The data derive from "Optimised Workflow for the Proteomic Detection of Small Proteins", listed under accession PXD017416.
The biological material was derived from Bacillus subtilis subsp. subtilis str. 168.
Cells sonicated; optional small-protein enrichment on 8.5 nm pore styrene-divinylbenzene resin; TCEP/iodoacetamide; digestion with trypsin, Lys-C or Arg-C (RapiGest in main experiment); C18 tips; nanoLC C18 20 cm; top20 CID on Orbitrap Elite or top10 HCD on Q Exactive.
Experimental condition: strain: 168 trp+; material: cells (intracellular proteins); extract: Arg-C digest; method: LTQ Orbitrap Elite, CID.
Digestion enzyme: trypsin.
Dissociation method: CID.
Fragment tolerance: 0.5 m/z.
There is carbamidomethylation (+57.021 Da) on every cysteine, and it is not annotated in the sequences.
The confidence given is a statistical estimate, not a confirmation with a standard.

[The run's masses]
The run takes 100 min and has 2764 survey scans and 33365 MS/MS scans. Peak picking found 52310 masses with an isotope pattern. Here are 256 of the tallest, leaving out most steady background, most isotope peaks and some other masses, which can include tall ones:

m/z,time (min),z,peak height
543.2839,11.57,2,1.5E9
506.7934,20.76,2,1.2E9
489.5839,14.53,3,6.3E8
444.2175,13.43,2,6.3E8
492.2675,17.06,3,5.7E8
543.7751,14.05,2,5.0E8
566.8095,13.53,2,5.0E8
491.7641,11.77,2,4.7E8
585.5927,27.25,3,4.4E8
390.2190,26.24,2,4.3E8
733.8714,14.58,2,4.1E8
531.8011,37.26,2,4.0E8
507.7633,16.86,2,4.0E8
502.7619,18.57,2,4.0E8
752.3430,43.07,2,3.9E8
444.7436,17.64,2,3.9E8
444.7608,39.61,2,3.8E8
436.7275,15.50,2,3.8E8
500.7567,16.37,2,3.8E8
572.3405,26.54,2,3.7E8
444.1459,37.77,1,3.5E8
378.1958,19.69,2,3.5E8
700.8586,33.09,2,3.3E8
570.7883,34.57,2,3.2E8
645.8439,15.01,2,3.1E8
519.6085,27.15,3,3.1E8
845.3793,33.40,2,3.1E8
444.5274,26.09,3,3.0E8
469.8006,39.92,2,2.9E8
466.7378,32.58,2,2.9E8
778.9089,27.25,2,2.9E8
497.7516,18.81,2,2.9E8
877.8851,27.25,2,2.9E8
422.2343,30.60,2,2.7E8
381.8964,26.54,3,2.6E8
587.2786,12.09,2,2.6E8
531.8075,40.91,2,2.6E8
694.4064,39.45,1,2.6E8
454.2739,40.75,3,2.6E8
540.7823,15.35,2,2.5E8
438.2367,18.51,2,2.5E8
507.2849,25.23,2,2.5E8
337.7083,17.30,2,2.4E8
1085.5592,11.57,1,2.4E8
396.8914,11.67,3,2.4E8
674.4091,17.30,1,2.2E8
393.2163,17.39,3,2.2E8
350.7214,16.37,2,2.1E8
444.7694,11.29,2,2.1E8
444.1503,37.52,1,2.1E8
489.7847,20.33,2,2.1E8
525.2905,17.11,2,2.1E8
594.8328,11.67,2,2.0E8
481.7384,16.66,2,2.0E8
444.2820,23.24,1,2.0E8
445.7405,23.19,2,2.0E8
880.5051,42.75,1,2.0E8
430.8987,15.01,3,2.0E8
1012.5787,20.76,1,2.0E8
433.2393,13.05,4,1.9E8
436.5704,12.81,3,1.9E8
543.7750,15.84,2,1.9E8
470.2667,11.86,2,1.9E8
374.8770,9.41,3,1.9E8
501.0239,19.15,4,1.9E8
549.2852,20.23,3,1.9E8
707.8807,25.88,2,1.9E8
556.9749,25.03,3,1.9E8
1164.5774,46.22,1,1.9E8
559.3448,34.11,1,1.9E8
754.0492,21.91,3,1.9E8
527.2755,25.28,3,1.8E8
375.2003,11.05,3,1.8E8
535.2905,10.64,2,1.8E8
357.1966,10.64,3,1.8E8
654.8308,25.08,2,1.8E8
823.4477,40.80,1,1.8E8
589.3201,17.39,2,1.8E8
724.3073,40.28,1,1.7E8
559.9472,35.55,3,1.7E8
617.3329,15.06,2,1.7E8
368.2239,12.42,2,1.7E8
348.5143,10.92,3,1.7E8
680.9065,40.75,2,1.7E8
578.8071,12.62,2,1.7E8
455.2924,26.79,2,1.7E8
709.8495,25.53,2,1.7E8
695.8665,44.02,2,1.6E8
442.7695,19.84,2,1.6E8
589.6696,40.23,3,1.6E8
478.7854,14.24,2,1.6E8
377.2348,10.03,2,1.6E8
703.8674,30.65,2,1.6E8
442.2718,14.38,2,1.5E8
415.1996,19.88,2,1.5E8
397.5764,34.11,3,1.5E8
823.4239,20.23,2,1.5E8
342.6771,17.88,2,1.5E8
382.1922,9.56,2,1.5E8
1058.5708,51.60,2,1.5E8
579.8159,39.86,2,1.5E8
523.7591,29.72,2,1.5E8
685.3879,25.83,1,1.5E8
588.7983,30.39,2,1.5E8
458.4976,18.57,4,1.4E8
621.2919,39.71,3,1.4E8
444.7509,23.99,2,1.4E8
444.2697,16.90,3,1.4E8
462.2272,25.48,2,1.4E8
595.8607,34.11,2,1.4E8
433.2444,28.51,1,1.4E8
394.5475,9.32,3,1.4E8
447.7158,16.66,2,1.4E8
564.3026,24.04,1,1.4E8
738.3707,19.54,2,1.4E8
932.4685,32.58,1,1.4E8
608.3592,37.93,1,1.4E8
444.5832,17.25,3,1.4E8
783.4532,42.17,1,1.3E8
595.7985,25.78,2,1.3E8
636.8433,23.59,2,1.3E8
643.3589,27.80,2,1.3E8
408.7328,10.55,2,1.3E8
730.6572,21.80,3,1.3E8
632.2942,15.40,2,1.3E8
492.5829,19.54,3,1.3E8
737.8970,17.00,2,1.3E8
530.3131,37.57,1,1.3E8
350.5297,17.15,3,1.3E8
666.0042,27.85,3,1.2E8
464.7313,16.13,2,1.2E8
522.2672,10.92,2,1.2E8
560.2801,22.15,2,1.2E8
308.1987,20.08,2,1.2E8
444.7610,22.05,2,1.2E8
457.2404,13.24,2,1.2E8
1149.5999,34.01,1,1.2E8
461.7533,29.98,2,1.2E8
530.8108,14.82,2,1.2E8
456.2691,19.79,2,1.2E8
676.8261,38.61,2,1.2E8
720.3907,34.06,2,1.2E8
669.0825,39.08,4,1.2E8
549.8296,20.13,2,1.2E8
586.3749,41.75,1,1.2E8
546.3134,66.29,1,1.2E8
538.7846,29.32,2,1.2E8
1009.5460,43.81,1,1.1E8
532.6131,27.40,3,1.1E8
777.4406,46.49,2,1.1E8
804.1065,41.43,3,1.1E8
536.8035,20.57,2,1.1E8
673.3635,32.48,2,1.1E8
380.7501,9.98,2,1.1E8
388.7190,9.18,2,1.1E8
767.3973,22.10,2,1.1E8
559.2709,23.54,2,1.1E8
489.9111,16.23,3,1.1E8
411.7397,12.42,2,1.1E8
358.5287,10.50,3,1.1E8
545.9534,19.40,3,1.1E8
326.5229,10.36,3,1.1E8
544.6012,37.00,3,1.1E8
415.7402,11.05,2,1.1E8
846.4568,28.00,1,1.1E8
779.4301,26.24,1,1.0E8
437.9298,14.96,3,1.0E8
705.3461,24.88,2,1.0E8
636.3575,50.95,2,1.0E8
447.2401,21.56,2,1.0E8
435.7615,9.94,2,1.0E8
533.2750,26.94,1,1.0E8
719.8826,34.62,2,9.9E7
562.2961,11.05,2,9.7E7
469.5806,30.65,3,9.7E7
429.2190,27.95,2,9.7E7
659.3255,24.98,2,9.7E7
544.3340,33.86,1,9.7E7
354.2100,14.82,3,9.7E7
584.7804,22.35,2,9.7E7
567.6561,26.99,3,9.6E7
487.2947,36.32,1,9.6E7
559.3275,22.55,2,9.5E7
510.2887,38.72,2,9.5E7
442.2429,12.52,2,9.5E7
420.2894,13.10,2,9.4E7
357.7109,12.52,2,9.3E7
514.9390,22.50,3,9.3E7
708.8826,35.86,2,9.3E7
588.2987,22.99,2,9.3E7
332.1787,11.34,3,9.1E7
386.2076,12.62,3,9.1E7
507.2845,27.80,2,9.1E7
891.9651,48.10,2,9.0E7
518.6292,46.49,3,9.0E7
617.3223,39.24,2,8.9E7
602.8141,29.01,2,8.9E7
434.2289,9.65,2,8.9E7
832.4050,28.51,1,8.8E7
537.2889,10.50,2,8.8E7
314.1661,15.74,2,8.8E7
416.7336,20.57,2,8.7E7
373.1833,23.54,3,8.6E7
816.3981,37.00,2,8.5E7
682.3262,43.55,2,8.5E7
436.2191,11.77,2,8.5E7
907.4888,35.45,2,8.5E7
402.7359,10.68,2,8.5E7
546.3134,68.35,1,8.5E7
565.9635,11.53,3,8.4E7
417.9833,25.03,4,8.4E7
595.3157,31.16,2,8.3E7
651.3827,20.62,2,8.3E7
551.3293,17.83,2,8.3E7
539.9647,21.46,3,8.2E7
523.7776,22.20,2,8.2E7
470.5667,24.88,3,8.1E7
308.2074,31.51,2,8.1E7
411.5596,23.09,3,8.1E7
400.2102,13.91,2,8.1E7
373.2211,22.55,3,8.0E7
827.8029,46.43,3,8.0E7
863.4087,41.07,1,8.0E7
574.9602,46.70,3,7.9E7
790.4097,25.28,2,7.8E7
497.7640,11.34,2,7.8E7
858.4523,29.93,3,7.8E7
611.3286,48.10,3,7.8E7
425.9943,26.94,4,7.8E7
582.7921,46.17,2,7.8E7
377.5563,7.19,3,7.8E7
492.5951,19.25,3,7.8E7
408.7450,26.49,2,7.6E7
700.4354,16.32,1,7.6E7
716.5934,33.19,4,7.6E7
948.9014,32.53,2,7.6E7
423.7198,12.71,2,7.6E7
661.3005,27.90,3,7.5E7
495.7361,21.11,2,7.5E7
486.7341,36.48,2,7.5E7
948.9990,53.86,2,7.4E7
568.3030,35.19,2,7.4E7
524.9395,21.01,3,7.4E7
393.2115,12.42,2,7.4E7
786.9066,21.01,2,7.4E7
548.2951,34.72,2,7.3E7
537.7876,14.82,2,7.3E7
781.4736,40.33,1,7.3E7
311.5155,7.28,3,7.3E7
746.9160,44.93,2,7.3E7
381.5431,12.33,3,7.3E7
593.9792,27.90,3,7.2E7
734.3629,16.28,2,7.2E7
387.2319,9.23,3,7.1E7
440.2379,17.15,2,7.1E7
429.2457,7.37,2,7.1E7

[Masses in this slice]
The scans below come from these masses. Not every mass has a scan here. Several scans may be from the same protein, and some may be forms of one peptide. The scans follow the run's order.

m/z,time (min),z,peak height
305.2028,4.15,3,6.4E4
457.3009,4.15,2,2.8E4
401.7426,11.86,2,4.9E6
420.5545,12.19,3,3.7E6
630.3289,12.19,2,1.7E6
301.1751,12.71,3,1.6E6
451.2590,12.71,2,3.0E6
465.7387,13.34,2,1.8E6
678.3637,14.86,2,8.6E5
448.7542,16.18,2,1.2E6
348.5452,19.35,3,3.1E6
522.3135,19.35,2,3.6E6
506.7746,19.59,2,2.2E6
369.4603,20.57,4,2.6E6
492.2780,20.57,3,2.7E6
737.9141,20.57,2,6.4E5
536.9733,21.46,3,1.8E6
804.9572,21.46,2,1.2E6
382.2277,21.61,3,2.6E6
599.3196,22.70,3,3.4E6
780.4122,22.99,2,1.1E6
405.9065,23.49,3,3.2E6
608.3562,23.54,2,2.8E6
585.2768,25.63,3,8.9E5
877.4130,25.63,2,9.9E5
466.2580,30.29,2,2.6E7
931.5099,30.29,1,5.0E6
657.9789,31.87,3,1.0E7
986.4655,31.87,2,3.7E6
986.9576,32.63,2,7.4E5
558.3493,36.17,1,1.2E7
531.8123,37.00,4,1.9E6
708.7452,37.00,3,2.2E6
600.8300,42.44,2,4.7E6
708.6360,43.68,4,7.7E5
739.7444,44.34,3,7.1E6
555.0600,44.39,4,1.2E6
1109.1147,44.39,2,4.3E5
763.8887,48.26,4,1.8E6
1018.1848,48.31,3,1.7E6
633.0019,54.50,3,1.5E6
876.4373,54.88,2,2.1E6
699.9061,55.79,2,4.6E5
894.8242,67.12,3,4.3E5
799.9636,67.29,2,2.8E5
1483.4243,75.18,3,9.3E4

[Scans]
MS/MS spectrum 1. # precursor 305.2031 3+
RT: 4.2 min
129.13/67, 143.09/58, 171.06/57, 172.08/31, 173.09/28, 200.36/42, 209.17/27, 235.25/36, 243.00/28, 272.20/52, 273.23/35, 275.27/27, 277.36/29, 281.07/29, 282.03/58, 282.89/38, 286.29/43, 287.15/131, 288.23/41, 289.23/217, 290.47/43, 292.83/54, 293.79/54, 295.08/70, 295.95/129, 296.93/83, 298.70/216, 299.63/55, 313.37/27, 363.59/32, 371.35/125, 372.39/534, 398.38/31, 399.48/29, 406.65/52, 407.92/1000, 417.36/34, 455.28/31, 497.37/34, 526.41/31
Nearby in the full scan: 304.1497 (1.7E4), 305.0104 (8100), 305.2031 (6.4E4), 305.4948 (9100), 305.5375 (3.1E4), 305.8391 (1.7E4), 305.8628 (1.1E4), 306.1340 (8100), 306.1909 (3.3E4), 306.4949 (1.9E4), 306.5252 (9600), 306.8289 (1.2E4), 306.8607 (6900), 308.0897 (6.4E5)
Best hit: VAKVVKGGR 99%
Peak labels:
289.23: y3+
417.36: y4+
372.39: y7++
407.92: y8++
171.06: b2+
398.38: b4+
497.37: b5+

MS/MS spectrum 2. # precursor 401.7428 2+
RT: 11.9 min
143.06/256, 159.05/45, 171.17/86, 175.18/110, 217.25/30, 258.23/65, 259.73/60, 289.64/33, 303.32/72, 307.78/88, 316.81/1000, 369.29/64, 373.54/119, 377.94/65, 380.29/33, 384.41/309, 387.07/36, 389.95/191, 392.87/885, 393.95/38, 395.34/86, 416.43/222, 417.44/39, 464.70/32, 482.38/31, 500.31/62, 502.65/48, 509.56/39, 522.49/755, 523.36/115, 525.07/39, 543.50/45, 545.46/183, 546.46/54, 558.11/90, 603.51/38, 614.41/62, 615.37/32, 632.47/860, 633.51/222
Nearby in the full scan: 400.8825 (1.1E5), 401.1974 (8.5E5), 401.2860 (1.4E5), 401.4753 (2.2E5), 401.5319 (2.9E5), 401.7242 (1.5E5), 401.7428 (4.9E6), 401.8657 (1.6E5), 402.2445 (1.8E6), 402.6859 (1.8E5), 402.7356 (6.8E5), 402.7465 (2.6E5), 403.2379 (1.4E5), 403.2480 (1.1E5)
Best hit: GLSELKR 99%
Peak labels:
175.18: y1+
303.32: y2+
416.43: y3+
545.46: y4+
632.47: y5+
316.81: y5++
373.54: y6++
171.17: b2+
258.23: b3+
500.31: b5+
614.41: y5-H2O+
307.78: y5-H2O++
369.29: b4-H2O+
482.38: b5-H2O+
143.06: a2+
392.87: precursor-H2O++
417.44: y3+ isotope
546.46: y4+ isotope
633.51: y5+ isotope

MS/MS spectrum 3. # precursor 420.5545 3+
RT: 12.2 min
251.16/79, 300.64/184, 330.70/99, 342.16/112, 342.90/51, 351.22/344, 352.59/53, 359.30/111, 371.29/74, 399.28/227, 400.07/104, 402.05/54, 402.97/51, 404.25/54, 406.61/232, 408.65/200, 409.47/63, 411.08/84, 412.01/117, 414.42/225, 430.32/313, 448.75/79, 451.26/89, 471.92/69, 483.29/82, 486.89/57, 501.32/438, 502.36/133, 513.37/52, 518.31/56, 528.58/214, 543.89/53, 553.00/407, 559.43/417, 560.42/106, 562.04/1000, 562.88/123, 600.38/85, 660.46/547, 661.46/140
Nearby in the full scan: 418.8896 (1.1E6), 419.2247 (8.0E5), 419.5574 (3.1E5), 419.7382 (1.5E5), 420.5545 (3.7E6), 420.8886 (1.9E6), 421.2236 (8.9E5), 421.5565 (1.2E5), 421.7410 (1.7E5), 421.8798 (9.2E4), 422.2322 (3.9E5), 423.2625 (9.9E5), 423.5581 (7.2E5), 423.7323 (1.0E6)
Best hit: HPQ[Deamidated]HVTEAALR 98%
Peak labels:
359.30: y3+
430.32: y4+
559.43: y5+
660.46: y6+
330.70: y6++
448.75: y8++
513.37: y9++
562.04: y10++
501.32: b4+
251.16: b4++
600.38: b5+
300.64: b5++
351.22: b6++
451.26: b8++
486.89: b9++
371.29: y7-H2O++
483.29: b4-H2O+
502.36: b4+ isotope
560.42: y5+ isotope
661.46: y6+ isotope

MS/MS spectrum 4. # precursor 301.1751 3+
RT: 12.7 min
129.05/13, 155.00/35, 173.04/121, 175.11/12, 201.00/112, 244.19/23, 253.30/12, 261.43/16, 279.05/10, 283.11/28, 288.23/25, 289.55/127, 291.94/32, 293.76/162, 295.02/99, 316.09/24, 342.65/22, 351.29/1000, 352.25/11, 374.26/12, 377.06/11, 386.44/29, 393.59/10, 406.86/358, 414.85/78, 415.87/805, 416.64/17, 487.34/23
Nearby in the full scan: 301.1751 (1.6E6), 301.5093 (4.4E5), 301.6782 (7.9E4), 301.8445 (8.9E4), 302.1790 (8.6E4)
Best hit: AEDVAKLR 99%
Peak labels:
288.23: y2+
487.34: y4+
293.76: y5++
351.29: y6++
415.87: y7++
201.00: b2+
316.09: b3+
406.86: y7-H2O++
173.04: a2+

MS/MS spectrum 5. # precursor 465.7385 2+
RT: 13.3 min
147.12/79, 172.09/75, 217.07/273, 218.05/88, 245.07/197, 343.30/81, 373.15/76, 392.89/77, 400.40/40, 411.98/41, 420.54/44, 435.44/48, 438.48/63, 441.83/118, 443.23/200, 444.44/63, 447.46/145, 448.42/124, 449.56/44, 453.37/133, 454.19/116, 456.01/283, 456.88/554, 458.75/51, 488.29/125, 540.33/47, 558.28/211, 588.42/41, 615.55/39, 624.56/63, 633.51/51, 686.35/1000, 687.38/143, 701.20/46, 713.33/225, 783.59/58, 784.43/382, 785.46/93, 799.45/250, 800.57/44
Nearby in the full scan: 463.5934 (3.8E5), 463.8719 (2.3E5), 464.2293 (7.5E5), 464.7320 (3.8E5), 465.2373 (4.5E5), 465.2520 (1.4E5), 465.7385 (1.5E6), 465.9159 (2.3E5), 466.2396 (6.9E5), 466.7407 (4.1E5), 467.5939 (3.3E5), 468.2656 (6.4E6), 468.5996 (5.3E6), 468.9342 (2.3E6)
Best hit: MLKDPQAQ 99%
Peak labels:
147.12: y1+
443.23: y4+
558.28: y5+
686.35: y6+
799.45: y7+
400.40: y7++
245.07: b2+
373.15: b3+
488.29: b4+
713.33: b6+
784.43: b7+
540.33: y5-H2O+
217.07: a2+
456.88: precursor-H2O++
687.38: y6+ isotope
785.46: b7+ isotope
800.57: y7+ isotope

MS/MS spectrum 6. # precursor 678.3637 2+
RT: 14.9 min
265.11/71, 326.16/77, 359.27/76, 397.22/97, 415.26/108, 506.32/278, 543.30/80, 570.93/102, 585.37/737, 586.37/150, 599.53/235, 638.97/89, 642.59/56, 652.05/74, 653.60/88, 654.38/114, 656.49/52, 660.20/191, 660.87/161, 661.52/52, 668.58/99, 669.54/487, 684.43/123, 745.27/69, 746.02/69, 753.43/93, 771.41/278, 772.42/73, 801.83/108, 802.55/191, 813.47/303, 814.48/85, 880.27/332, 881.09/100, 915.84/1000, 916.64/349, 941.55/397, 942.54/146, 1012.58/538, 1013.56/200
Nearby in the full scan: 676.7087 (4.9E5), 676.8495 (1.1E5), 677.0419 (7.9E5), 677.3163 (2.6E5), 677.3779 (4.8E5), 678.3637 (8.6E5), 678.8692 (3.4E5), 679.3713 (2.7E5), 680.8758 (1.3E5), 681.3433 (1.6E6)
Best hit: GTGKAQEVPEAIR 99%
Peak labels:
359.27: y3+
585.37: y5+
684.43: y6+
813.47: y7+
941.55: y8+
1012.58: y9+
570.93: y10++
599.53: y11++
415.26: b5+
543.30: b6+
771.41: b8+
326.16: b4-H2O+
397.22: b5-H2O+
654.38: b7-H2O+
753.43: b8-H2O+
669.54: precursor-H2O++
586.37: y5+ isotope
772.42: b8+ isotope
814.48: y7+ isotope
942.54: y8+ isotope
1013.56: y9+ isotope

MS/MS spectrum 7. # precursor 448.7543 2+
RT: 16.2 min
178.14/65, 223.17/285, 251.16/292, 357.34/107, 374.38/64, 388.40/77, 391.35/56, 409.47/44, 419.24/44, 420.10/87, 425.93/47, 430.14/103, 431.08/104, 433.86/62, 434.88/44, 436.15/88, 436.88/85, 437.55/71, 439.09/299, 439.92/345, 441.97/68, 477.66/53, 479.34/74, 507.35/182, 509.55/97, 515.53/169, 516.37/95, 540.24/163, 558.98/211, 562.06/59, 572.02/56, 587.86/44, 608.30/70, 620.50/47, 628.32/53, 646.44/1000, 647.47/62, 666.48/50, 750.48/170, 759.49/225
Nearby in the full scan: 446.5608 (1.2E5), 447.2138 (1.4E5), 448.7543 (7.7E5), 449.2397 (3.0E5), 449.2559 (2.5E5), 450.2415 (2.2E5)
Best hit: HIGTMPLK 99%
Peak labels:
357.34: y3+
646.44: y6+
759.49: y7+
251.16: b2+
540.24: b5+
750.48: b7+
628.32: y6-H2O+
391.35: b4-H2O+
223.17: a2+
439.92: precursor-H2O++
647.47: y6+ isotope

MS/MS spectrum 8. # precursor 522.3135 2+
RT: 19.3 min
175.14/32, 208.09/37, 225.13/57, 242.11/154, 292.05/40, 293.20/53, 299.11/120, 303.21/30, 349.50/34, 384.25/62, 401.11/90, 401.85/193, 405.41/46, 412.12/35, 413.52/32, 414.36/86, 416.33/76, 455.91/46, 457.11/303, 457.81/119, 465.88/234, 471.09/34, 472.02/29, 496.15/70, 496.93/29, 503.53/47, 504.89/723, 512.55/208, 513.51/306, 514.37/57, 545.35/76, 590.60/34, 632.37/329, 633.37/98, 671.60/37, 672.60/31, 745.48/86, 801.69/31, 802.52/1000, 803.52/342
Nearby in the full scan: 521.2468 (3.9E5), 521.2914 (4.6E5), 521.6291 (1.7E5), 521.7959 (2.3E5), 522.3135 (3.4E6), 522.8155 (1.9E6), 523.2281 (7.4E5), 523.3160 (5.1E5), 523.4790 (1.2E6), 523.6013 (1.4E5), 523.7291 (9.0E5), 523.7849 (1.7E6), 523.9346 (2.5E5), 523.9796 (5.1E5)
Relative to scan 2, the neutral mass is about 241.14 Da heavier. Recurring here: scan 2's y1+, y2+, y3+, y4+ and y5+. Shifted by that mass: scan 2's b2+ to 412.12 (b4+ here).
Best hit: LQGLSELKR 99%
Peak labels:
175.14: y1+
303.21: y2+
416.33: y3+
545.35: y4+
632.37: y5+
745.48: y6+
802.52: y7+
401.85: y7++
465.88: y8++
242.11: b2+
299.11: b3+
412.12: b4+
225.13: b2-NH3+
384.25: a4+
513.51: precursor-H2O++
633.37: y5+ isotope
803.52: y7+ isotope

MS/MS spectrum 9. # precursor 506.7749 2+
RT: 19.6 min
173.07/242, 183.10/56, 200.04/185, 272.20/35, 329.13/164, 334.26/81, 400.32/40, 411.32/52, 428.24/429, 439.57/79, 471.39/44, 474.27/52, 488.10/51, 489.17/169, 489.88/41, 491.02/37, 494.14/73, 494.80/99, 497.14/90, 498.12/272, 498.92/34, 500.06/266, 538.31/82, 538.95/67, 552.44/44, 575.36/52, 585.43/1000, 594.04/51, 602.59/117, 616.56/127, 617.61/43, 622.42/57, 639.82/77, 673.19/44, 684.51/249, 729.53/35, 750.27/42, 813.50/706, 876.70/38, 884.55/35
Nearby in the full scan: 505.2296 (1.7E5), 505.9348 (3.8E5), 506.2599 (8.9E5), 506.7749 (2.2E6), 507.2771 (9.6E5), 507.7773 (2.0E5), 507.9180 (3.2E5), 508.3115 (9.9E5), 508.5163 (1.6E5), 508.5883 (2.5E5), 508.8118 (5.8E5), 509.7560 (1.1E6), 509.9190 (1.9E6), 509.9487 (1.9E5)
Against scan 6, the neutral mass is about 343.18 Da lighter. Recurring here: that scan's y5+, y6+ and y7+. Shifted by that mass: that scan's b6+ to 200.04 (b2+ here), b8+ to 428.24 (b4+ here).
Best hit: AQEVPEAIR 99%
Peak labels:
585.43: y5+
684.51: y6+
813.50: y7+
200.04: b2+
329.13: b3+
428.24: b4+
183.10: b2-NH3+
411.32: b4-NH3+
400.32: a4+
498.12: precursor-H2O++

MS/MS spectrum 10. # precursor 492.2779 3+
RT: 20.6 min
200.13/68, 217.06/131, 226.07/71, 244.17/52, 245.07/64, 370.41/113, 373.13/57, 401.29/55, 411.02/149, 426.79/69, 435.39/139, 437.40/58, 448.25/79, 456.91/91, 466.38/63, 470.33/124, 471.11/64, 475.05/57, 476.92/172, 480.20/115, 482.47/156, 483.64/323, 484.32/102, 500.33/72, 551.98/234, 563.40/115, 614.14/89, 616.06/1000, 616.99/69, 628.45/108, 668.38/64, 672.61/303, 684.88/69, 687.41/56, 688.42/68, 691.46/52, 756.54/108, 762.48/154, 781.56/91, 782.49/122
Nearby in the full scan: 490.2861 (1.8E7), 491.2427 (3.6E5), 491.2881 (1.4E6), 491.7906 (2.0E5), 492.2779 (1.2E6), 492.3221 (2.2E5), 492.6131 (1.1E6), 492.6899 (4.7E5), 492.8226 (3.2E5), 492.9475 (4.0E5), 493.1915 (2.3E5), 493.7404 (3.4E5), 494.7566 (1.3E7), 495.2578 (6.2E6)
Against scan 5, this peptide measures about 544.35 Da heavier. Recurring here: that scan's b2+. Moved by the same mass, divided by the ion's charge: scan 5's y1+ to 691.46 (y5+ here), y7++ to 672.61 (y11++ here).
Best hit: MLKDPQAQKLFR 99%
Peak labels:
435.39: y3+
563.40: y4+
691.46: y5+
762.48: y6+
551.98: y9++
616.06: y10++
411.02: y10+++
672.61: y11++
245.07: b2+
456.91: b8++
470.33: b4-H2O+
217.06: a2+

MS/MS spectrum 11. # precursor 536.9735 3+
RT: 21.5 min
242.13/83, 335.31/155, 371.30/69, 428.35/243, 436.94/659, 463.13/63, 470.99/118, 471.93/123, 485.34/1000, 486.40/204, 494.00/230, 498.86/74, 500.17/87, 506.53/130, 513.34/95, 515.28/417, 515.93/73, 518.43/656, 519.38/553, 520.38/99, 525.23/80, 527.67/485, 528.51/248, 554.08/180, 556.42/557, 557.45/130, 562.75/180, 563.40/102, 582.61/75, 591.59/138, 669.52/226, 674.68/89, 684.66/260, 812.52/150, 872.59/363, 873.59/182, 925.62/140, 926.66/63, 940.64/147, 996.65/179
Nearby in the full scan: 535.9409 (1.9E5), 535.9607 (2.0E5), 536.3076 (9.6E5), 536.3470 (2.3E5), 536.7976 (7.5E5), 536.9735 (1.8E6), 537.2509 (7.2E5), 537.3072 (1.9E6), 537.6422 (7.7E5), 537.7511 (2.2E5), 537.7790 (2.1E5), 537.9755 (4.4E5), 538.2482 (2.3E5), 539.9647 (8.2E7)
Best hit: LKPASEGTGVIAGGPVR 90%
Peak labels:
371.30: y3+
428.35: y4+
485.34: y5+
556.42: y6+
669.52: y7+
335.31: y7++
926.66: y10+
684.66: y15++
242.13: b2+
940.64: b10+
470.99: b10++
527.67: b11++
562.75: b12++
518.43: b11-H2O++
554.08: b12-H2O++
582.61: b13-H2O++
591.59: b13++ or y13-H2O++
486.40: y5+ isotope
557.45: y6+ isotope

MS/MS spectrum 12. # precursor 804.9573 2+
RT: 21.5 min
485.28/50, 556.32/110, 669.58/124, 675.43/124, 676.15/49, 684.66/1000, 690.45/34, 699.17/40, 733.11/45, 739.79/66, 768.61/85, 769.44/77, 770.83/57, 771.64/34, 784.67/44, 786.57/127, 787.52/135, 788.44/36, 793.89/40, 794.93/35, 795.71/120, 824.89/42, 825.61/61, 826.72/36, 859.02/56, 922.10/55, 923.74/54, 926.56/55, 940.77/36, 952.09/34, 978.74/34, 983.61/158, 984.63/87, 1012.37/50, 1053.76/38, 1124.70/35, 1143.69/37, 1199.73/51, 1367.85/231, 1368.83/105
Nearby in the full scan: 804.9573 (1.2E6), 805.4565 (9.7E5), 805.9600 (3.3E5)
Same neutral mass as scan 11, at another charge and at about the same time. Shared peaks include scan 11's b10+, y5+, y6+, y7+, y10+ and y15++.
Best hit: LKPASEGTGVIAGGPVR 99%
Peak labels:
485.28: y5+
556.32: y6+
669.58: y7+
768.61: y8+
825.61: y9+
926.56: y10+
983.61: y11+
1199.73: y13+
1367.85: y15+
684.66: y15++
784.67: b8+
940.77: b10+
1053.76: b11+
1124.70: b12+
675.43: y15-H2O++
923.74: b10-NH3+
795.71: precursor-H2O++
826.72: y9+ isotope
984.63: y11+ isotope
1368.83: y15+ isotope

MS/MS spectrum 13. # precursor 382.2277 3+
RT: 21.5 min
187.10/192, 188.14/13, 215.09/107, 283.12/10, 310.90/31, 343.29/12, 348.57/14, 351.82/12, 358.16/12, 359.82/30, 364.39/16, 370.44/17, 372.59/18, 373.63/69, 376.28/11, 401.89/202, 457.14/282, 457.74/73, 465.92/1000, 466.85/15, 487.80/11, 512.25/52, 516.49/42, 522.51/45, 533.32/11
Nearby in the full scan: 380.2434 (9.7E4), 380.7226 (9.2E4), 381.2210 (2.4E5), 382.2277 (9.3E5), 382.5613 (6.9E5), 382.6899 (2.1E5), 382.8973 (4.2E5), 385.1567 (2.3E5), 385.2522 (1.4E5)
Best hit: TLQGLSELKR 70% or another sequence or form 30%
Peak labels:
373.63: y6++
401.89: y7++
465.92: y8++
310.90: y8+++
522.51: y9++
215.09: b2+
187.10: a2+
457.14: y8-H2O++ or y8-NH3++

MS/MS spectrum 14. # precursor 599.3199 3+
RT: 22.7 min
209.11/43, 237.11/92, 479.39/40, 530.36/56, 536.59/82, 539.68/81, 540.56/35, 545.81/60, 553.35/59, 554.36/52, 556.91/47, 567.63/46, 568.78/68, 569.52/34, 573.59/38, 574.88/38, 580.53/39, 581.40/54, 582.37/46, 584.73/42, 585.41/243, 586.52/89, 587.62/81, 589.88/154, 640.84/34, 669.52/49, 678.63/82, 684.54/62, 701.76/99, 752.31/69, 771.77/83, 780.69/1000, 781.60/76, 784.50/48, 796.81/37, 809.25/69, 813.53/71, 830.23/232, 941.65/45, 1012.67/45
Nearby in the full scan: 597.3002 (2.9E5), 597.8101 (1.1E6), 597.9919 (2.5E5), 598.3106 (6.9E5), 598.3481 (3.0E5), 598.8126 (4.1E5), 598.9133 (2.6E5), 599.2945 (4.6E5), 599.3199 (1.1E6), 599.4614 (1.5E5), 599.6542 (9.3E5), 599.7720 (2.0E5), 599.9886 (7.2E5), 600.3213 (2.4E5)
Relative to scan 6, the neutral mass is about 440.23 Da heavier. Shared peaks include scan 6's y5+, y6+, y7+, y8+ and y9+.
Best hit: HVGFGTGKAQEVPEAIR 99%
Peak labels:
585.41: y5+
684.54: y6+
813.53: y7+
941.65: y8+
1012.67: y9+
678.63: y13++
780.69: y15++
830.23: y16++
237.11: b2+
784.50: b8+
556.91: b11++
669.52: y13-H2O++
581.40: b6-H2O+
586.52: y5+ isotope

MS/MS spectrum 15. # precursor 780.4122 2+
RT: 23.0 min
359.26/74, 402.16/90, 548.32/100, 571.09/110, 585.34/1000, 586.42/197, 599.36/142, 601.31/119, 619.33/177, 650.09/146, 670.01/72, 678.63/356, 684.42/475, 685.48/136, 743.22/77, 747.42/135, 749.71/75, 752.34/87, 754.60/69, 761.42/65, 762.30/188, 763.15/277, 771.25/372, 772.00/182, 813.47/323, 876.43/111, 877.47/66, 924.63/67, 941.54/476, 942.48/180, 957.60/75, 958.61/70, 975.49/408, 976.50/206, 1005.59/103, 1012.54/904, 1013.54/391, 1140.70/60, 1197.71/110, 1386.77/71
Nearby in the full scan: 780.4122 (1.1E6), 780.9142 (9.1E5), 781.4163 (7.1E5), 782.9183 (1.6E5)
Against scan 6, this peptide measures about 204.10 Da heavier. The peaks in common include that scan's y3+, y5+, y6+, y7+, y8+, y9+, y10++ and y11++. Shifted by that mass: scan 6's b5+ to 619.33 (b7+ here), b6+ to 747.42 (b8+ here), b8+ to 975.49 (b10+ here).
Best hit: GFGTGKAQEVPEAIR 99%
Peak labels:
359.26: y3+
585.34: y5+
684.42: y6+
813.47: y7+
941.54: y8+
1012.54: y9+
1140.70: y10+
571.09: y10++
1197.71: y11+
599.36: y11++
650.09: y12++
678.63: y13++
752.34: y14++
548.32: b6+
619.33: b7+
747.42: b8+
876.43: b9+
975.49: b10+
924.63: y8-NH3+
402.16: b5-H2O+
601.31: b7-H2O+
957.60: b10-H2O+
771.25: precursor-H2O++
586.42: y5+ isotope
685.48: y6+ isotope
877.47: b9+ isotope
942.48: y8+ isotope
976.50: b10+ isotope
1013.54: y9+ isotope

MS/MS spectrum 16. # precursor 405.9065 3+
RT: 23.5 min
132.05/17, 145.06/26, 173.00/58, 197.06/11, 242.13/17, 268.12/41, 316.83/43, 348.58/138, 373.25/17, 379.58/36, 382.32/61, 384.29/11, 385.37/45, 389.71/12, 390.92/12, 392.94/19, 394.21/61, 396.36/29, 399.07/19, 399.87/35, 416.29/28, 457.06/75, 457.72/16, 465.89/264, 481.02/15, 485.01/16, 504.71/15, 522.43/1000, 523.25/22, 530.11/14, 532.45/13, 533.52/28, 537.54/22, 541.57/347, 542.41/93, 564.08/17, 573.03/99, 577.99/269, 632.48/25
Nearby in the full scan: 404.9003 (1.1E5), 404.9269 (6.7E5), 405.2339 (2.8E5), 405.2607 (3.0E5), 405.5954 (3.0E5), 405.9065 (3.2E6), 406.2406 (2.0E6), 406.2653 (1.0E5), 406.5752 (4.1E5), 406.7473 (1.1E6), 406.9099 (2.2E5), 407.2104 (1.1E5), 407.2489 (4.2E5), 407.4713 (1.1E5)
Compared with scan 8, the neutral mass is about 172.09 Da heavier. The peaks in common include scan 8's y3+, y5+ and y8++.
Best hit: ATLQGLSELKR 99%
Peak labels:
416.29: y3+
632.48: y5+
316.83: y5++
465.89: y8++
522.43: y9++
348.58: y9+++
573.03: y10++
173.00: b2+
396.36: b4-H2O+
145.06: a2+

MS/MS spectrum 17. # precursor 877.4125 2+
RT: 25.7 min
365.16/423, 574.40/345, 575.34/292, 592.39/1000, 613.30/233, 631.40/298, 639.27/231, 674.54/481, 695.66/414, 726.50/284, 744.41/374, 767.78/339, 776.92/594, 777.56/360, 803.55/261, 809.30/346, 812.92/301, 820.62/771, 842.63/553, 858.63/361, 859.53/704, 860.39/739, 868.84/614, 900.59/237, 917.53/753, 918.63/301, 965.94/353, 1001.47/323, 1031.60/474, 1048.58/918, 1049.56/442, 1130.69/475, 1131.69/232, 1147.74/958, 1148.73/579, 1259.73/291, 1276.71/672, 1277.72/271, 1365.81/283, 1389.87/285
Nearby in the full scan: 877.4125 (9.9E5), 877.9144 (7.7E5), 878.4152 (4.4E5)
Best hit: NSYLEVMNERENQK 99%
Peak labels:
674.54: y5+
803.55: y6+
917.53: y7+
1048.58: y8+
1147.74: y9+
574.40: y9++
1276.71: y10+
639.27: y10++
1389.87: y11+
695.66: y11++
776.92: y12++
820.62: y13++
365.16: b3+
1365.81: b11+
900.59: y7-NH3+
1259.73: y10-NH3+
868.84: precursor-H2O++
918.63: y7+ isotope
1049.56: y8+ isotope
1148.73: y9+ isotope
1277.72: y10+ isotope

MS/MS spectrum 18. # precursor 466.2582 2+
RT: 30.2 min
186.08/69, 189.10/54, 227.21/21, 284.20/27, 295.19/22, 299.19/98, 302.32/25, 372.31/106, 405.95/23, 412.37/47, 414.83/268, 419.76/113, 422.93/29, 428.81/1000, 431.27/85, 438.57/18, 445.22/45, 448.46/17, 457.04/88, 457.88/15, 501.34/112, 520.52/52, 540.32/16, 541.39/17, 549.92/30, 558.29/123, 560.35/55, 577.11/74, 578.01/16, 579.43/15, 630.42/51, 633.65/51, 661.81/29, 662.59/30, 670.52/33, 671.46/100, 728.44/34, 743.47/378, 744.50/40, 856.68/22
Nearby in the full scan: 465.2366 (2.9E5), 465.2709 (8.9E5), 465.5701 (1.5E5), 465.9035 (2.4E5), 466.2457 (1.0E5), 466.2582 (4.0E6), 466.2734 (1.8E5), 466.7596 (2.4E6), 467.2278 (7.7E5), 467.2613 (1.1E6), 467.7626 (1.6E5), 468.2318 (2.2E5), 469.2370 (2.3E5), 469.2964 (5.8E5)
Best hit: GKSVEELLG 99%
Peak labels:
189.10: y2+
302.32: y3+
431.27: y4+
560.35: y5+
186.08: b2+
372.31: b4+
501.34: b5+
630.42: b6+
743.47: b7+
284.20: y3-H2O+
728.44: y7-H2O+
419.76: b8-H2O++
428.81: b8++ or y8-H2O++
457.04: precursor-H2O++
744.50: b7+ isotope

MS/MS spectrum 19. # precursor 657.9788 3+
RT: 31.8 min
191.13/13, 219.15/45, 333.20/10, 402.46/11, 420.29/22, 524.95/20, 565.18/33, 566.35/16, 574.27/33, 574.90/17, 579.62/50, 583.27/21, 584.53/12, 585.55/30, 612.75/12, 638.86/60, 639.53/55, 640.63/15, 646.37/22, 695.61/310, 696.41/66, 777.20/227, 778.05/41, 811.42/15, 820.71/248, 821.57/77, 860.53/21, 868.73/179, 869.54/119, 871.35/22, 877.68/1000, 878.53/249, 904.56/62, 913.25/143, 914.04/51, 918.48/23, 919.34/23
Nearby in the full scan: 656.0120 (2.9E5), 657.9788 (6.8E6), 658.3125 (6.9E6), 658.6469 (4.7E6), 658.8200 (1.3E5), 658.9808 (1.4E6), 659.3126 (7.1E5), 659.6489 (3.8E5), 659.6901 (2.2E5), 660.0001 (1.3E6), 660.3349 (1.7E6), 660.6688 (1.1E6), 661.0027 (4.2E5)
Relative to scan 17, this peptide measures about 218.10 Da heavier. Recurring here: that scan's y9++, y10++, y11++, y12++ and y13++. Shifted by that mass: scan 17's b3+ to 583.27 (b5+ here).
Best hit: FANSYLEVMNERENQK 99%
Peak labels:
574.27: y9++
638.86: y10++
695.61: y11++
777.20: y12++
820.71: y13++
877.68: y14++
913.25: y15++
219.15: b2+
333.20: b3+
420.29: b4+
583.27: b5+
868.73: y14-H2O++

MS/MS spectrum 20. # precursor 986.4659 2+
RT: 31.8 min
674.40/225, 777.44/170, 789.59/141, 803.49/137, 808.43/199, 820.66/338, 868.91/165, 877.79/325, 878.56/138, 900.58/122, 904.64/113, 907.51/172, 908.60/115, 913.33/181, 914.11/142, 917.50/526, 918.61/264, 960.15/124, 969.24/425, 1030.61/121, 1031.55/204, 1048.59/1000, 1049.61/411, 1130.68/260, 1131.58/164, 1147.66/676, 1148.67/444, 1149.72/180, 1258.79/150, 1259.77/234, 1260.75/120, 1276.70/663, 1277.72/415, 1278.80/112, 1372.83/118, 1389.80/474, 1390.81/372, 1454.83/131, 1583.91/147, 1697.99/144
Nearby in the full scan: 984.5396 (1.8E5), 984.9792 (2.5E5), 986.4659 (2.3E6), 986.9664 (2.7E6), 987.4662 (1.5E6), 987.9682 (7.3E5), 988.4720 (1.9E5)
Compared with scan 17, this peptide measures about 218.11 Da heavier. Recurring here: that scan's y5+, y6+, y7+, y8+, y9+, y10+, y11+ and y13++. Moved by the same mass: scan 17's b11+ to 1583.91 (b13+ here).
Best hit: FANSYLEVMNERENQK 99%
Peak labels:
674.40: y5+
803.49: y6+
917.50: y7+
1048.59: y8+
1147.66: y9+
1276.70: y10+
1389.80: y11+
820.66: y13++
877.79: y14++
1454.83: b12+
1583.91: b13+
1697.99: b14+
900.58: y7-NH3+
1030.61: y8-H2O+
1031.55: y8-NH3+
1130.68: y9-NH3+
1372.83: y11-NH3+
808.43: b7-NH3+
907.51: b8-NH3+
913.33: y15++ or b15++
908.60: b8-NH3+ isotope
918.61: y7+ isotope
1049.61: y8+ isotope
1131.58: y9-NH3+ isotope
1148.67: y9+ isotope
1277.72: y10+ isotope
1390.81: y11+ isotope

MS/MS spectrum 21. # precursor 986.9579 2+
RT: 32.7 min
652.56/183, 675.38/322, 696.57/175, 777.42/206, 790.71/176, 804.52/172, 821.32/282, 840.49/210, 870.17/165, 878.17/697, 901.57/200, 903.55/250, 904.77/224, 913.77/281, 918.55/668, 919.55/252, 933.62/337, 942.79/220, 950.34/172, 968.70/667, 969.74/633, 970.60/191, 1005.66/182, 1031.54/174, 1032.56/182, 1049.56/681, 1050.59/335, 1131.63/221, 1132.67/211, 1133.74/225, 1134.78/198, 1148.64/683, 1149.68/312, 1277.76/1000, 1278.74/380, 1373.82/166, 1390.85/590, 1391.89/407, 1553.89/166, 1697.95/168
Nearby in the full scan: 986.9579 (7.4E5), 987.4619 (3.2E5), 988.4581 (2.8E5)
Best hit: FANSYLEVMNERENQ[Deamidated]K 75% or FANSYLEVMNEREN[Deamidated]QK 15%
The fragments leave the site open.
Peak labels under the best match:
675.38: y5+
804.52: y6+
918.55: y7+
1049.56: y8+
1148.64: y9+
1277.76: y10+
1390.85: y11+
1553.89: y12+
777.42: y12++
821.32: y13++
878.17: y14++
913.77: y15++
696.57: b6+
1697.95: b14+
901.57: y7-NH3+
1031.54: y8-H2O+
1032.56: y8-NH3+
1131.63: y9-NH3+
1373.82: y11-NH3+
919.55: y7+ isotope
1050.59: y8+ isotope
1149.68: y9+ isotope
1278.74: y10+ isotope
1391.89: y11+ isotope

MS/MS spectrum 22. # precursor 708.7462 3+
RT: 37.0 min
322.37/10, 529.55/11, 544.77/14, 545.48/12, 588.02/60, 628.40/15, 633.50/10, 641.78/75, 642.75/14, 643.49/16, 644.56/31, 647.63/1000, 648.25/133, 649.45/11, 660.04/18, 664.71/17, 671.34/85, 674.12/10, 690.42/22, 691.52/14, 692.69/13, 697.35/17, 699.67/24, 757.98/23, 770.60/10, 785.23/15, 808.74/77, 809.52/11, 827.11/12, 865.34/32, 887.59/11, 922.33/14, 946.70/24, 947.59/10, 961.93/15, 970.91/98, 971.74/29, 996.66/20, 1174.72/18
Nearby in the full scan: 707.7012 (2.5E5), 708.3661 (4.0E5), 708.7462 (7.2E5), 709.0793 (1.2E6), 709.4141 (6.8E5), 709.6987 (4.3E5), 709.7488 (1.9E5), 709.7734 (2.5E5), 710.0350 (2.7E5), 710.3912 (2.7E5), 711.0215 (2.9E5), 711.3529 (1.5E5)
Best hit: IAPNITVKIPMTSDGLKAVR 90%
Peak labels:
946.70: y9+
588.02: y11++
644.56: y12++
757.98: y14++
808.74: y15++
865.34: y16++
970.91: y18++
647.63: y18+++
671.34: y19+++
699.67: y13-H2O++
947.59: y9+ isotope

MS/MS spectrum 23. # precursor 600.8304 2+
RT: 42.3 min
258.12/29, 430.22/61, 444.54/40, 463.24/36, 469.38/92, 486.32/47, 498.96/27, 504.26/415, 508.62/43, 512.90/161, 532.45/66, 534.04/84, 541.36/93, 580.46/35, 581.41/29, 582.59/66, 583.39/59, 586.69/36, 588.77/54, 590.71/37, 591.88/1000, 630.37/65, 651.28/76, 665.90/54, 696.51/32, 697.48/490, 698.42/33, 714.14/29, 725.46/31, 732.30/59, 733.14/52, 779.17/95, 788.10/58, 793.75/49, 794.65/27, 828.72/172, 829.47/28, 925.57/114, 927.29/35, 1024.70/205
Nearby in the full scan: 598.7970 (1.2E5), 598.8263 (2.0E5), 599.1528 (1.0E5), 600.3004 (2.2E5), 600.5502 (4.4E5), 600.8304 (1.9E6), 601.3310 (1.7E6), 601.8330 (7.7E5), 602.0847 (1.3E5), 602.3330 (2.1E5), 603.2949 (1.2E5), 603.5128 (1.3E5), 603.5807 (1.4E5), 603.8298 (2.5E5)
Best hit: KNLIEVPMVGT 99%
Peak labels:
504.26: y5+
469.38: b4+
697.48: b6+
925.57: b8+
1024.70: b9+
512.90: b9++
541.36: b10++
258.12: y3-H2O+
486.32: y5-H2O+
580.46: b5-H2O+
591.88: precursor-H2O++
698.42: b6+ isotope

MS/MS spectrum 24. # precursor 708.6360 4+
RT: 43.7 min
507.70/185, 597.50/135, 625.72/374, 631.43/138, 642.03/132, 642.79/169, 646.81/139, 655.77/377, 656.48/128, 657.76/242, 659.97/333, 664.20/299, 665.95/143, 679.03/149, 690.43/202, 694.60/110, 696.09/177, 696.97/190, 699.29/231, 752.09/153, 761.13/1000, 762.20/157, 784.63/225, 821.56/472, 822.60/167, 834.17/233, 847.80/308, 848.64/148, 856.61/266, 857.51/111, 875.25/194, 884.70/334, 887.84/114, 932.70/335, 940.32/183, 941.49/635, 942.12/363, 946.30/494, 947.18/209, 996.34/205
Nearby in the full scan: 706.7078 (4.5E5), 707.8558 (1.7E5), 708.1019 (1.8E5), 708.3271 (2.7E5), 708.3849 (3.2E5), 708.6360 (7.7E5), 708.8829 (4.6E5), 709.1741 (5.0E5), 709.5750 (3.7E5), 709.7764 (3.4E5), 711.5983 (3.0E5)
Best hit: AVEDAKKNLIEVPMVGTTIPHEIIGR selected as M+1 50% or AVEDAKKN[Deamidated]LIEVPMVGTTIPHEIIGR 40%
The 1 Da shift has two readings: isotope or deamidation.
Peak labels under the best match:
821.56: y7+
761.13: y14++
875.25: y16++
856.61: b8+
655.77: b12++
847.80: b16++
822.60: y7+ isotope
857.51: b8+ isotope

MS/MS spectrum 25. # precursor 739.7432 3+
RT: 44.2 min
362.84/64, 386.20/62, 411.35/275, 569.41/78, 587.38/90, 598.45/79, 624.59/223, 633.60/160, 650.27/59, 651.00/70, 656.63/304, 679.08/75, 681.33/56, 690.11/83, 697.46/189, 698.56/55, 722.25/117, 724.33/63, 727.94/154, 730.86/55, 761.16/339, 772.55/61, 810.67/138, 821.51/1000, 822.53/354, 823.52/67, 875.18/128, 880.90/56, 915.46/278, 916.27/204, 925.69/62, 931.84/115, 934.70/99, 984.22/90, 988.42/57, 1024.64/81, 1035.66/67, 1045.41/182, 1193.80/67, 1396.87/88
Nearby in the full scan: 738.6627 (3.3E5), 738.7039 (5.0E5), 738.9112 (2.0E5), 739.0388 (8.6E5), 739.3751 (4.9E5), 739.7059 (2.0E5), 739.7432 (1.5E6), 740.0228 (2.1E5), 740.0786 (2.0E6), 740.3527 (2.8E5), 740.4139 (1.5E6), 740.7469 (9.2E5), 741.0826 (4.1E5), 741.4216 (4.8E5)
Against scan 23, this peptide measures about 1016.56 Da heavier. Shared peaks include that scan's b6+, b8+ and b9+.
Best hit: KNLIEVPMVGTTIPHEIIGR 99%
Peak labels:
587.38: y5+
724.33: y6+
362.84: y6++
821.51: y7+
411.35: y7++
934.70: y8+
1035.66: y9+
1193.80: y11+
761.16: y14++
810.67: y15++
875.18: y16++
931.84: y17++
988.42: y18++
1045.41: y19++
598.45: b5+
697.46: b6+
925.69: b8+
1024.64: b9+
1396.87: b13+
633.60: b12-H2O++
690.11: b13-H2O++
698.56: b6+ isotope
822.53: y7+ isotope

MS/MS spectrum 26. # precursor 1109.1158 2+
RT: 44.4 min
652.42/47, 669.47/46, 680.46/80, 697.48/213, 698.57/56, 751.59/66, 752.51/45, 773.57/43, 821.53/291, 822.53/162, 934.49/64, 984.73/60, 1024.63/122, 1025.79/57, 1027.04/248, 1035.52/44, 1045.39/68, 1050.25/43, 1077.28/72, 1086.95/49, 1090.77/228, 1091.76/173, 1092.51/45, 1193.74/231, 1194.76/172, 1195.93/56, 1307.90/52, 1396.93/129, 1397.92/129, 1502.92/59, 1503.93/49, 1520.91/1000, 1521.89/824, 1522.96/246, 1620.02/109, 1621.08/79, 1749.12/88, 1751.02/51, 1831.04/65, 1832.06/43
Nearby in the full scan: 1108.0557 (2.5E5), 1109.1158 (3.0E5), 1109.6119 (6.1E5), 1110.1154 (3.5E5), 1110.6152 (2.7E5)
Same neutral mass as scan 25, in a different charge state and at about the same time. Shared peaks include scan 25's b6+, b9+, b13+, y7+, y8+, y9+, y11+ and y19++.
Best hit: KNLIEVPMVGTTIPHEIIGR 90%
Peak labels:
821.53: y7+
934.49: y8+
1035.52: y9+
1193.74: y11+
1520.91: y14+
1620.02: y15+
1749.12: y16+
1045.39: y19++
697.48: b6+
1024.63: b9+
1396.93: b13+
1502.92: y14-H2O+
680.46: b6-NH3+
669.47: a6+
698.57: b6+ isotope
822.53: y7+ isotope
1025.79: b9+ isotope
1194.76: y11+ isotope
1397.92: b13+ isotope
1521.89: y14+ isotope
1621.08: y15+ isotope

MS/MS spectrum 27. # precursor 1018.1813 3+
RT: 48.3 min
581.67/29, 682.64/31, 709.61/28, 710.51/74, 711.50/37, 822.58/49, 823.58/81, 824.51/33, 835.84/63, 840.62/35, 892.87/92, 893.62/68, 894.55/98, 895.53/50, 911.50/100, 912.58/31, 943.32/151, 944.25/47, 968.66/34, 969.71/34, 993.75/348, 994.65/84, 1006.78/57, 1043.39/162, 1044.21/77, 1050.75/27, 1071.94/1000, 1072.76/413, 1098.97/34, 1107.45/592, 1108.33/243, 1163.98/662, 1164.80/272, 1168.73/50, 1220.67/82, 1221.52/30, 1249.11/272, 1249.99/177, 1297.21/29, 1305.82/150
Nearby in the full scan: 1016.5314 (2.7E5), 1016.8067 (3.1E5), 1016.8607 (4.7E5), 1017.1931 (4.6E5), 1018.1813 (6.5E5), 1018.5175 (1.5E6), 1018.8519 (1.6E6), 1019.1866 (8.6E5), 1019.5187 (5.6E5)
Best hit: EANELGILAGVTTNPSLVAKEANVSFHDR 90%
Peak labels:
892.87: y16++
943.32: y17++
993.75: y18++
1043.39: y19++
1071.94: y20++
1107.45: y21++
1163.98: y22++
1249.11: y24++
840.62: b8+
911.50: b9+
968.66: b10+
1168.73: b12+
822.58: b8-H2O+
893.62: b9-H2O+
894.55: b9-NH3+
895.53: b9-NH3+ isotope
912.58: b9+ isotope

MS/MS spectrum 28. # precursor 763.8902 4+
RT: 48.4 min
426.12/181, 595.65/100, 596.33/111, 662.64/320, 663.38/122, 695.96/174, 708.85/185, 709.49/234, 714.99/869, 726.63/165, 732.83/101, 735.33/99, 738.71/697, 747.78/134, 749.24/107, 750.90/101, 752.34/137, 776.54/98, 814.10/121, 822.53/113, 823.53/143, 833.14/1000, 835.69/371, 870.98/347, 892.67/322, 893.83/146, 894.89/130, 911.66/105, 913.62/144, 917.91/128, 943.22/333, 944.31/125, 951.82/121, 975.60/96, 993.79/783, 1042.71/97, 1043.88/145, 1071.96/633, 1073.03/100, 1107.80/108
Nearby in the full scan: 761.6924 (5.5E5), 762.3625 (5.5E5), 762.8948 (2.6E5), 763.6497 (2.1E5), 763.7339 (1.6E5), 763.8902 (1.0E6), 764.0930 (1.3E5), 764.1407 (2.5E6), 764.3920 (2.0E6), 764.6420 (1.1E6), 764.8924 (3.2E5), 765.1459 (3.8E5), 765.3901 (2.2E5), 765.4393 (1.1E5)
The same neutral mass as scan 27, at another charge and at about the same time. Shared peaks include scan 27's b9+, y16++, y17++, y18++ and y20++.
Best hit: EANELGILAGVTTNPSLVAKEANVSFHDR 90%
Peak labels:
835.69: y15++
892.67: y16++
595.65: y16+++
943.22: y17++
993.79: y18++
662.64: y18+++
695.96: y19+++
1071.96: y20++
714.99: y20+++
738.71: y21+++
814.10: y23+++
833.14: y24+++
913.62: y26+++
951.82: y27+++
911.66: b9+
426.12: b4-H2O+
596.33: b6-H2O+
822.53: b8-H2O+

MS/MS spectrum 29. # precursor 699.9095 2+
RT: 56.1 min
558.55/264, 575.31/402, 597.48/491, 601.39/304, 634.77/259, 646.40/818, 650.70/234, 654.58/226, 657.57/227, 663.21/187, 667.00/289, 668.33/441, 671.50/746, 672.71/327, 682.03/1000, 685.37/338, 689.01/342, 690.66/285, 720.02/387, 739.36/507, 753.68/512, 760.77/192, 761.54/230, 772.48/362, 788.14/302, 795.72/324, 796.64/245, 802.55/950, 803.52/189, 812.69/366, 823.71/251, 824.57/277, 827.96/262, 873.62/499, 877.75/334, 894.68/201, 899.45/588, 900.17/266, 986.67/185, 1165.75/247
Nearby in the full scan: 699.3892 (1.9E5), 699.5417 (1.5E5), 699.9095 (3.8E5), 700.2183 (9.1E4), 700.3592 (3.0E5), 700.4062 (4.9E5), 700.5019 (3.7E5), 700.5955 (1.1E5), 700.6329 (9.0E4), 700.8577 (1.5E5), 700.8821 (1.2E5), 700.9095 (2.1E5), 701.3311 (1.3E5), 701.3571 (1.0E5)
Best hit: AVLELAGVADILSK 99%
Peak labels:
575.31: y5+
646.40: y6+
802.55: y8+
873.62: y9+
986.67: y10+
558.55: y11++
597.48: b6+
654.58: b7+
824.57: b9+
1165.75: b12+
803.52: y8+ isotope

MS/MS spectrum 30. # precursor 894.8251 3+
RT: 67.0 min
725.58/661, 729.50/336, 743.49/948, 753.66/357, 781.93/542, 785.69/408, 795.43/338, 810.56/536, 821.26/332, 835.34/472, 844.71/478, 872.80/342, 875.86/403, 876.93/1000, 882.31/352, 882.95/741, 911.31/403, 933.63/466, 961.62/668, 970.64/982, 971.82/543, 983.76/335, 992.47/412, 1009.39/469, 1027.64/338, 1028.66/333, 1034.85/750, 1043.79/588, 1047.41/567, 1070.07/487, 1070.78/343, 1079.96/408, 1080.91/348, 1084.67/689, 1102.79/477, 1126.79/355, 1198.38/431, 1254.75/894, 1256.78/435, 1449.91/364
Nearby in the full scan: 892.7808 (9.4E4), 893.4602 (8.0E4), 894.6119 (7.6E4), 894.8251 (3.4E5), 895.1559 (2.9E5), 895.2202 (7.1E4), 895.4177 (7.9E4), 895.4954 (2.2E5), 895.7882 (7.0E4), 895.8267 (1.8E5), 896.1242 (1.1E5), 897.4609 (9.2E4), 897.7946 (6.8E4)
Best hit: AVLELAGVADILSKSLGSNTPINMIR 90%
Peak labels:
743.49: y6+
844.71: y7+
1102.79: y10+
872.80: y16++
1043.79: y20++
1256.78: y24++
753.66: b8+
970.64: b20++
1198.38: b24++
1254.75: b25++

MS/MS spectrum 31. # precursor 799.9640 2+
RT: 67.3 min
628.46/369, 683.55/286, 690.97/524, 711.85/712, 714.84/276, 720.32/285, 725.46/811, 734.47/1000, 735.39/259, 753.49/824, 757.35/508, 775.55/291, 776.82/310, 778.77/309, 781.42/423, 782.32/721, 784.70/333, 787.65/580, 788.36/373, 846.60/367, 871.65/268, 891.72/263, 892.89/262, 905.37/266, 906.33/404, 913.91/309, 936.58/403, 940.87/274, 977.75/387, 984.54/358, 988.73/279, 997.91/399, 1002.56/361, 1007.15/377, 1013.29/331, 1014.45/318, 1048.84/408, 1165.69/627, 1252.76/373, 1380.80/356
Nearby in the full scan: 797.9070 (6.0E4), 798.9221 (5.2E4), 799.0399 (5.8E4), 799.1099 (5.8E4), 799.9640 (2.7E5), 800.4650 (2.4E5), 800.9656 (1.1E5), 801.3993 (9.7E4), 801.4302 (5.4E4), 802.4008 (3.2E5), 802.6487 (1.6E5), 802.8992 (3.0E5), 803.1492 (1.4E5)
Against scan 29, the neutral mass is about 200.11 Da heavier. Shared peaks include scan 29's b12+. Shifted by that mass: that scan's y5+ to 775.55 (y7+ here), y6+ to 846.60 (y8+ here), y8+ to 1002.56 (y10+ here).
Best hit: AVLELAGVADILSKSL 99%
Peak labels:
775.55: y7+
846.60: y8+
1002.56: y10+
714.84: y14++
753.49: b8+
1165.69: b12+
1252.76: b13+
1380.80: b14+

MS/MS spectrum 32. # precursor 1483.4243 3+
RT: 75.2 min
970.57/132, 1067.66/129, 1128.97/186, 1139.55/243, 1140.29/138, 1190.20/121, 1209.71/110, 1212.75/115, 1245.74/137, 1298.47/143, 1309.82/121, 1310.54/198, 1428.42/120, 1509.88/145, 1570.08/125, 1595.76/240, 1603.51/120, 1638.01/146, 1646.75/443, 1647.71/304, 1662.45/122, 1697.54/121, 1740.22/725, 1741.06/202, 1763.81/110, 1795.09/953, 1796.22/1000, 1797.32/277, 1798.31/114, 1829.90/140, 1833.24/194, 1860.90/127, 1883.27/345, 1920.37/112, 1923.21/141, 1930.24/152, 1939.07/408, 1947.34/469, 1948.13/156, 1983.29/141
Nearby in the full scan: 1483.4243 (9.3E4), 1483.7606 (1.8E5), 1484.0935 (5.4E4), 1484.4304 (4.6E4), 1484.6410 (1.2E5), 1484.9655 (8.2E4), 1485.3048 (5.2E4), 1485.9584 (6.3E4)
Best hit: PETIDQTNASVSQSQQ[Deamidated]DLIDQLLKPEVQESLTVLVDQLPK 20% or PETIDQTNASVSQSQQDLIDQ[Deamidated]LLKPEVQESLTVLVDQLPK 20% or PETIDQTNASVSQSQ[Deamidated]QDLIDQLLKPEVQESLTVLVDQLPK 15% or PETIDQTNASVSQ[Deamidated]SQQDLIDQLLKPEVQESLTVLVDQLPK 15% or another sequence or form 30%
The fragments leave the site open.
Peak labels under the best match:
1212.75: y11+
1795.09: y16+
1923.21: y17+
1309.82: y23++
1603.51: y28++
1646.75: y29++
1740.22: y31++
1883.27: y34++
1947.34: y35++
1298.47: y35+++
970.57: b9+
1662.45: b30++
1638.01: y29-H2O++
1139.55: b11-NH3+ or y20++
1796.22: y16+ isotope

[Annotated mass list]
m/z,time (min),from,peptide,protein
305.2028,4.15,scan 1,VAKVVKGGR,rpsE
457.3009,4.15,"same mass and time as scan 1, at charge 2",VAKVVKGGR,rpsE
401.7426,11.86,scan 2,GLSELKR,rpsE
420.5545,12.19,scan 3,HPQ[Deamidated]HVTEAALR,tal
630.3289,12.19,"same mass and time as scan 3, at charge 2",HPQ[Deamidated]HVTEAALR,tal
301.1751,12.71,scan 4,AEDVAKLR,rpsE
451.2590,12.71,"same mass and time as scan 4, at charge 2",AEDVAKLR,rpsE
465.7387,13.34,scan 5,MLKDPQAQ,yjlC
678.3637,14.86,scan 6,GTGKAQEVPEAIR,rpsE
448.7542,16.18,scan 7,HIGTMPLK,tal
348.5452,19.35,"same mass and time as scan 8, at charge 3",LQGLSELKR,rpsE
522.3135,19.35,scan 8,LQGLSELKR,rpsE
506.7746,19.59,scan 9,AQEVPEAIR,rpsE
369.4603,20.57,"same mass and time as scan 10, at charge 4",MLKDPQAQKLFR,yjlC
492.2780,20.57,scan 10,MLKDPQAQKLFR,yjlC
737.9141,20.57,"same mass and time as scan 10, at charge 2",MLKDPQAQKLFR,yjlC
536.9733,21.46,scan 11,LKPASEGTGVIAGGPVR,rpsE
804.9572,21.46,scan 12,LKPASEGTGVIAGGPVR,rpsE
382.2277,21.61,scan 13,TLQGLSELKR (uncertain),"rpsE, if the peptide is right"
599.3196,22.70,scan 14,HVGFGTGKAQEVPEAIR,rpsE
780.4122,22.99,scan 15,GFGTGKAQEVPEAIR,rpsE
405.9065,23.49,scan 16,ATLQGLSELKR,rpsE
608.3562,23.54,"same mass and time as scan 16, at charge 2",ATLQGLSELKR,rpsE
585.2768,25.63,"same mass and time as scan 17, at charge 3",NSYLEVMNERENQK,yjlC
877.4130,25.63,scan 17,NSYLEVMNERENQK,yjlC
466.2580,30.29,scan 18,GKSVEELLG,rpsE
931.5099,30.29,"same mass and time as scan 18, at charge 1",GKSVEELLG,rpsE
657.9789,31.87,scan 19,FANSYLEVMNERENQK,yjlC
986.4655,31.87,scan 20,FANSYLEVMNERENQK,yjlC
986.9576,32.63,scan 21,FANSYLEVMNERENQ[Deamidated]K (site uncertain),yjlC
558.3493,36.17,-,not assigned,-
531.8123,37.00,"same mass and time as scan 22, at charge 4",IAPNITVKIPMTSDGLKAVR,tal
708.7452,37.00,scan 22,IAPNITVKIPMTSDGLKAVR,tal
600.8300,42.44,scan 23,KNLIEVPMVGT,rpsE
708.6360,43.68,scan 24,AVEDAKKNLIEVPMVGTTIPHEIIGR selected as M+1 (uncertain),rpsE
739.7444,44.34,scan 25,KNLIEVPMVGTTIPHEIIGR,rpsE
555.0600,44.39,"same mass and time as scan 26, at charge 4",KNLIEVPMVGTTIPHEIIGR,rpsE
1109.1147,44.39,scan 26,KNLIEVPMVGTTIPHEIIGR,rpsE
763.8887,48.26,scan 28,EANELGILAGVTTNPSLVAKEANVSFHDR,tal
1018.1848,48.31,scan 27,EANELGILAGVTTNPSLVAKEANVSFHDR,tal
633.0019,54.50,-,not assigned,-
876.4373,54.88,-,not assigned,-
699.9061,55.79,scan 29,AVLELAGVADILSK,rpsE
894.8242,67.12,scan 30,AVLELAGVADILSKSLGSNTPINMIR,rpsE
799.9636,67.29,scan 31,AVLELAGVADILSKSL,rpsE
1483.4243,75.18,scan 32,PETIDQTNASVSQSQQ[Deamidated]DLIDQLLKPEVQESLTVLVDQLPK (only a guess),"yjlC, if the peptide is right"

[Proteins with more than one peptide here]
- Scans 1, 2, 4, 6, 8, 9, 11, 12, 14, 15, 16, 18, 23, 24, 25, 26, 29, 30 and 31: 17 peptides of Small ribosomal subunit protein uS5 (rpsE, P21467). These scans cover residues 21-29, 45-61, 63-88 and 96-166 of its 166 residues. Scan 13 may belong here too.
- Scans 3, 7, 22, 27 and 28: 4 peptides of Transaldolase (tal, P19669). These scans cover residues 15-43, 77-96, 168-178 and 181-188 of its 212 residues.
- Scans 5, 10, 17, 19, 20 and 21: 4 peptides of Uncharacterized protein YjlC (yjlC, O34633). These scans cover residues 113-140 of its 140 residues. Scan 32 may belong here too.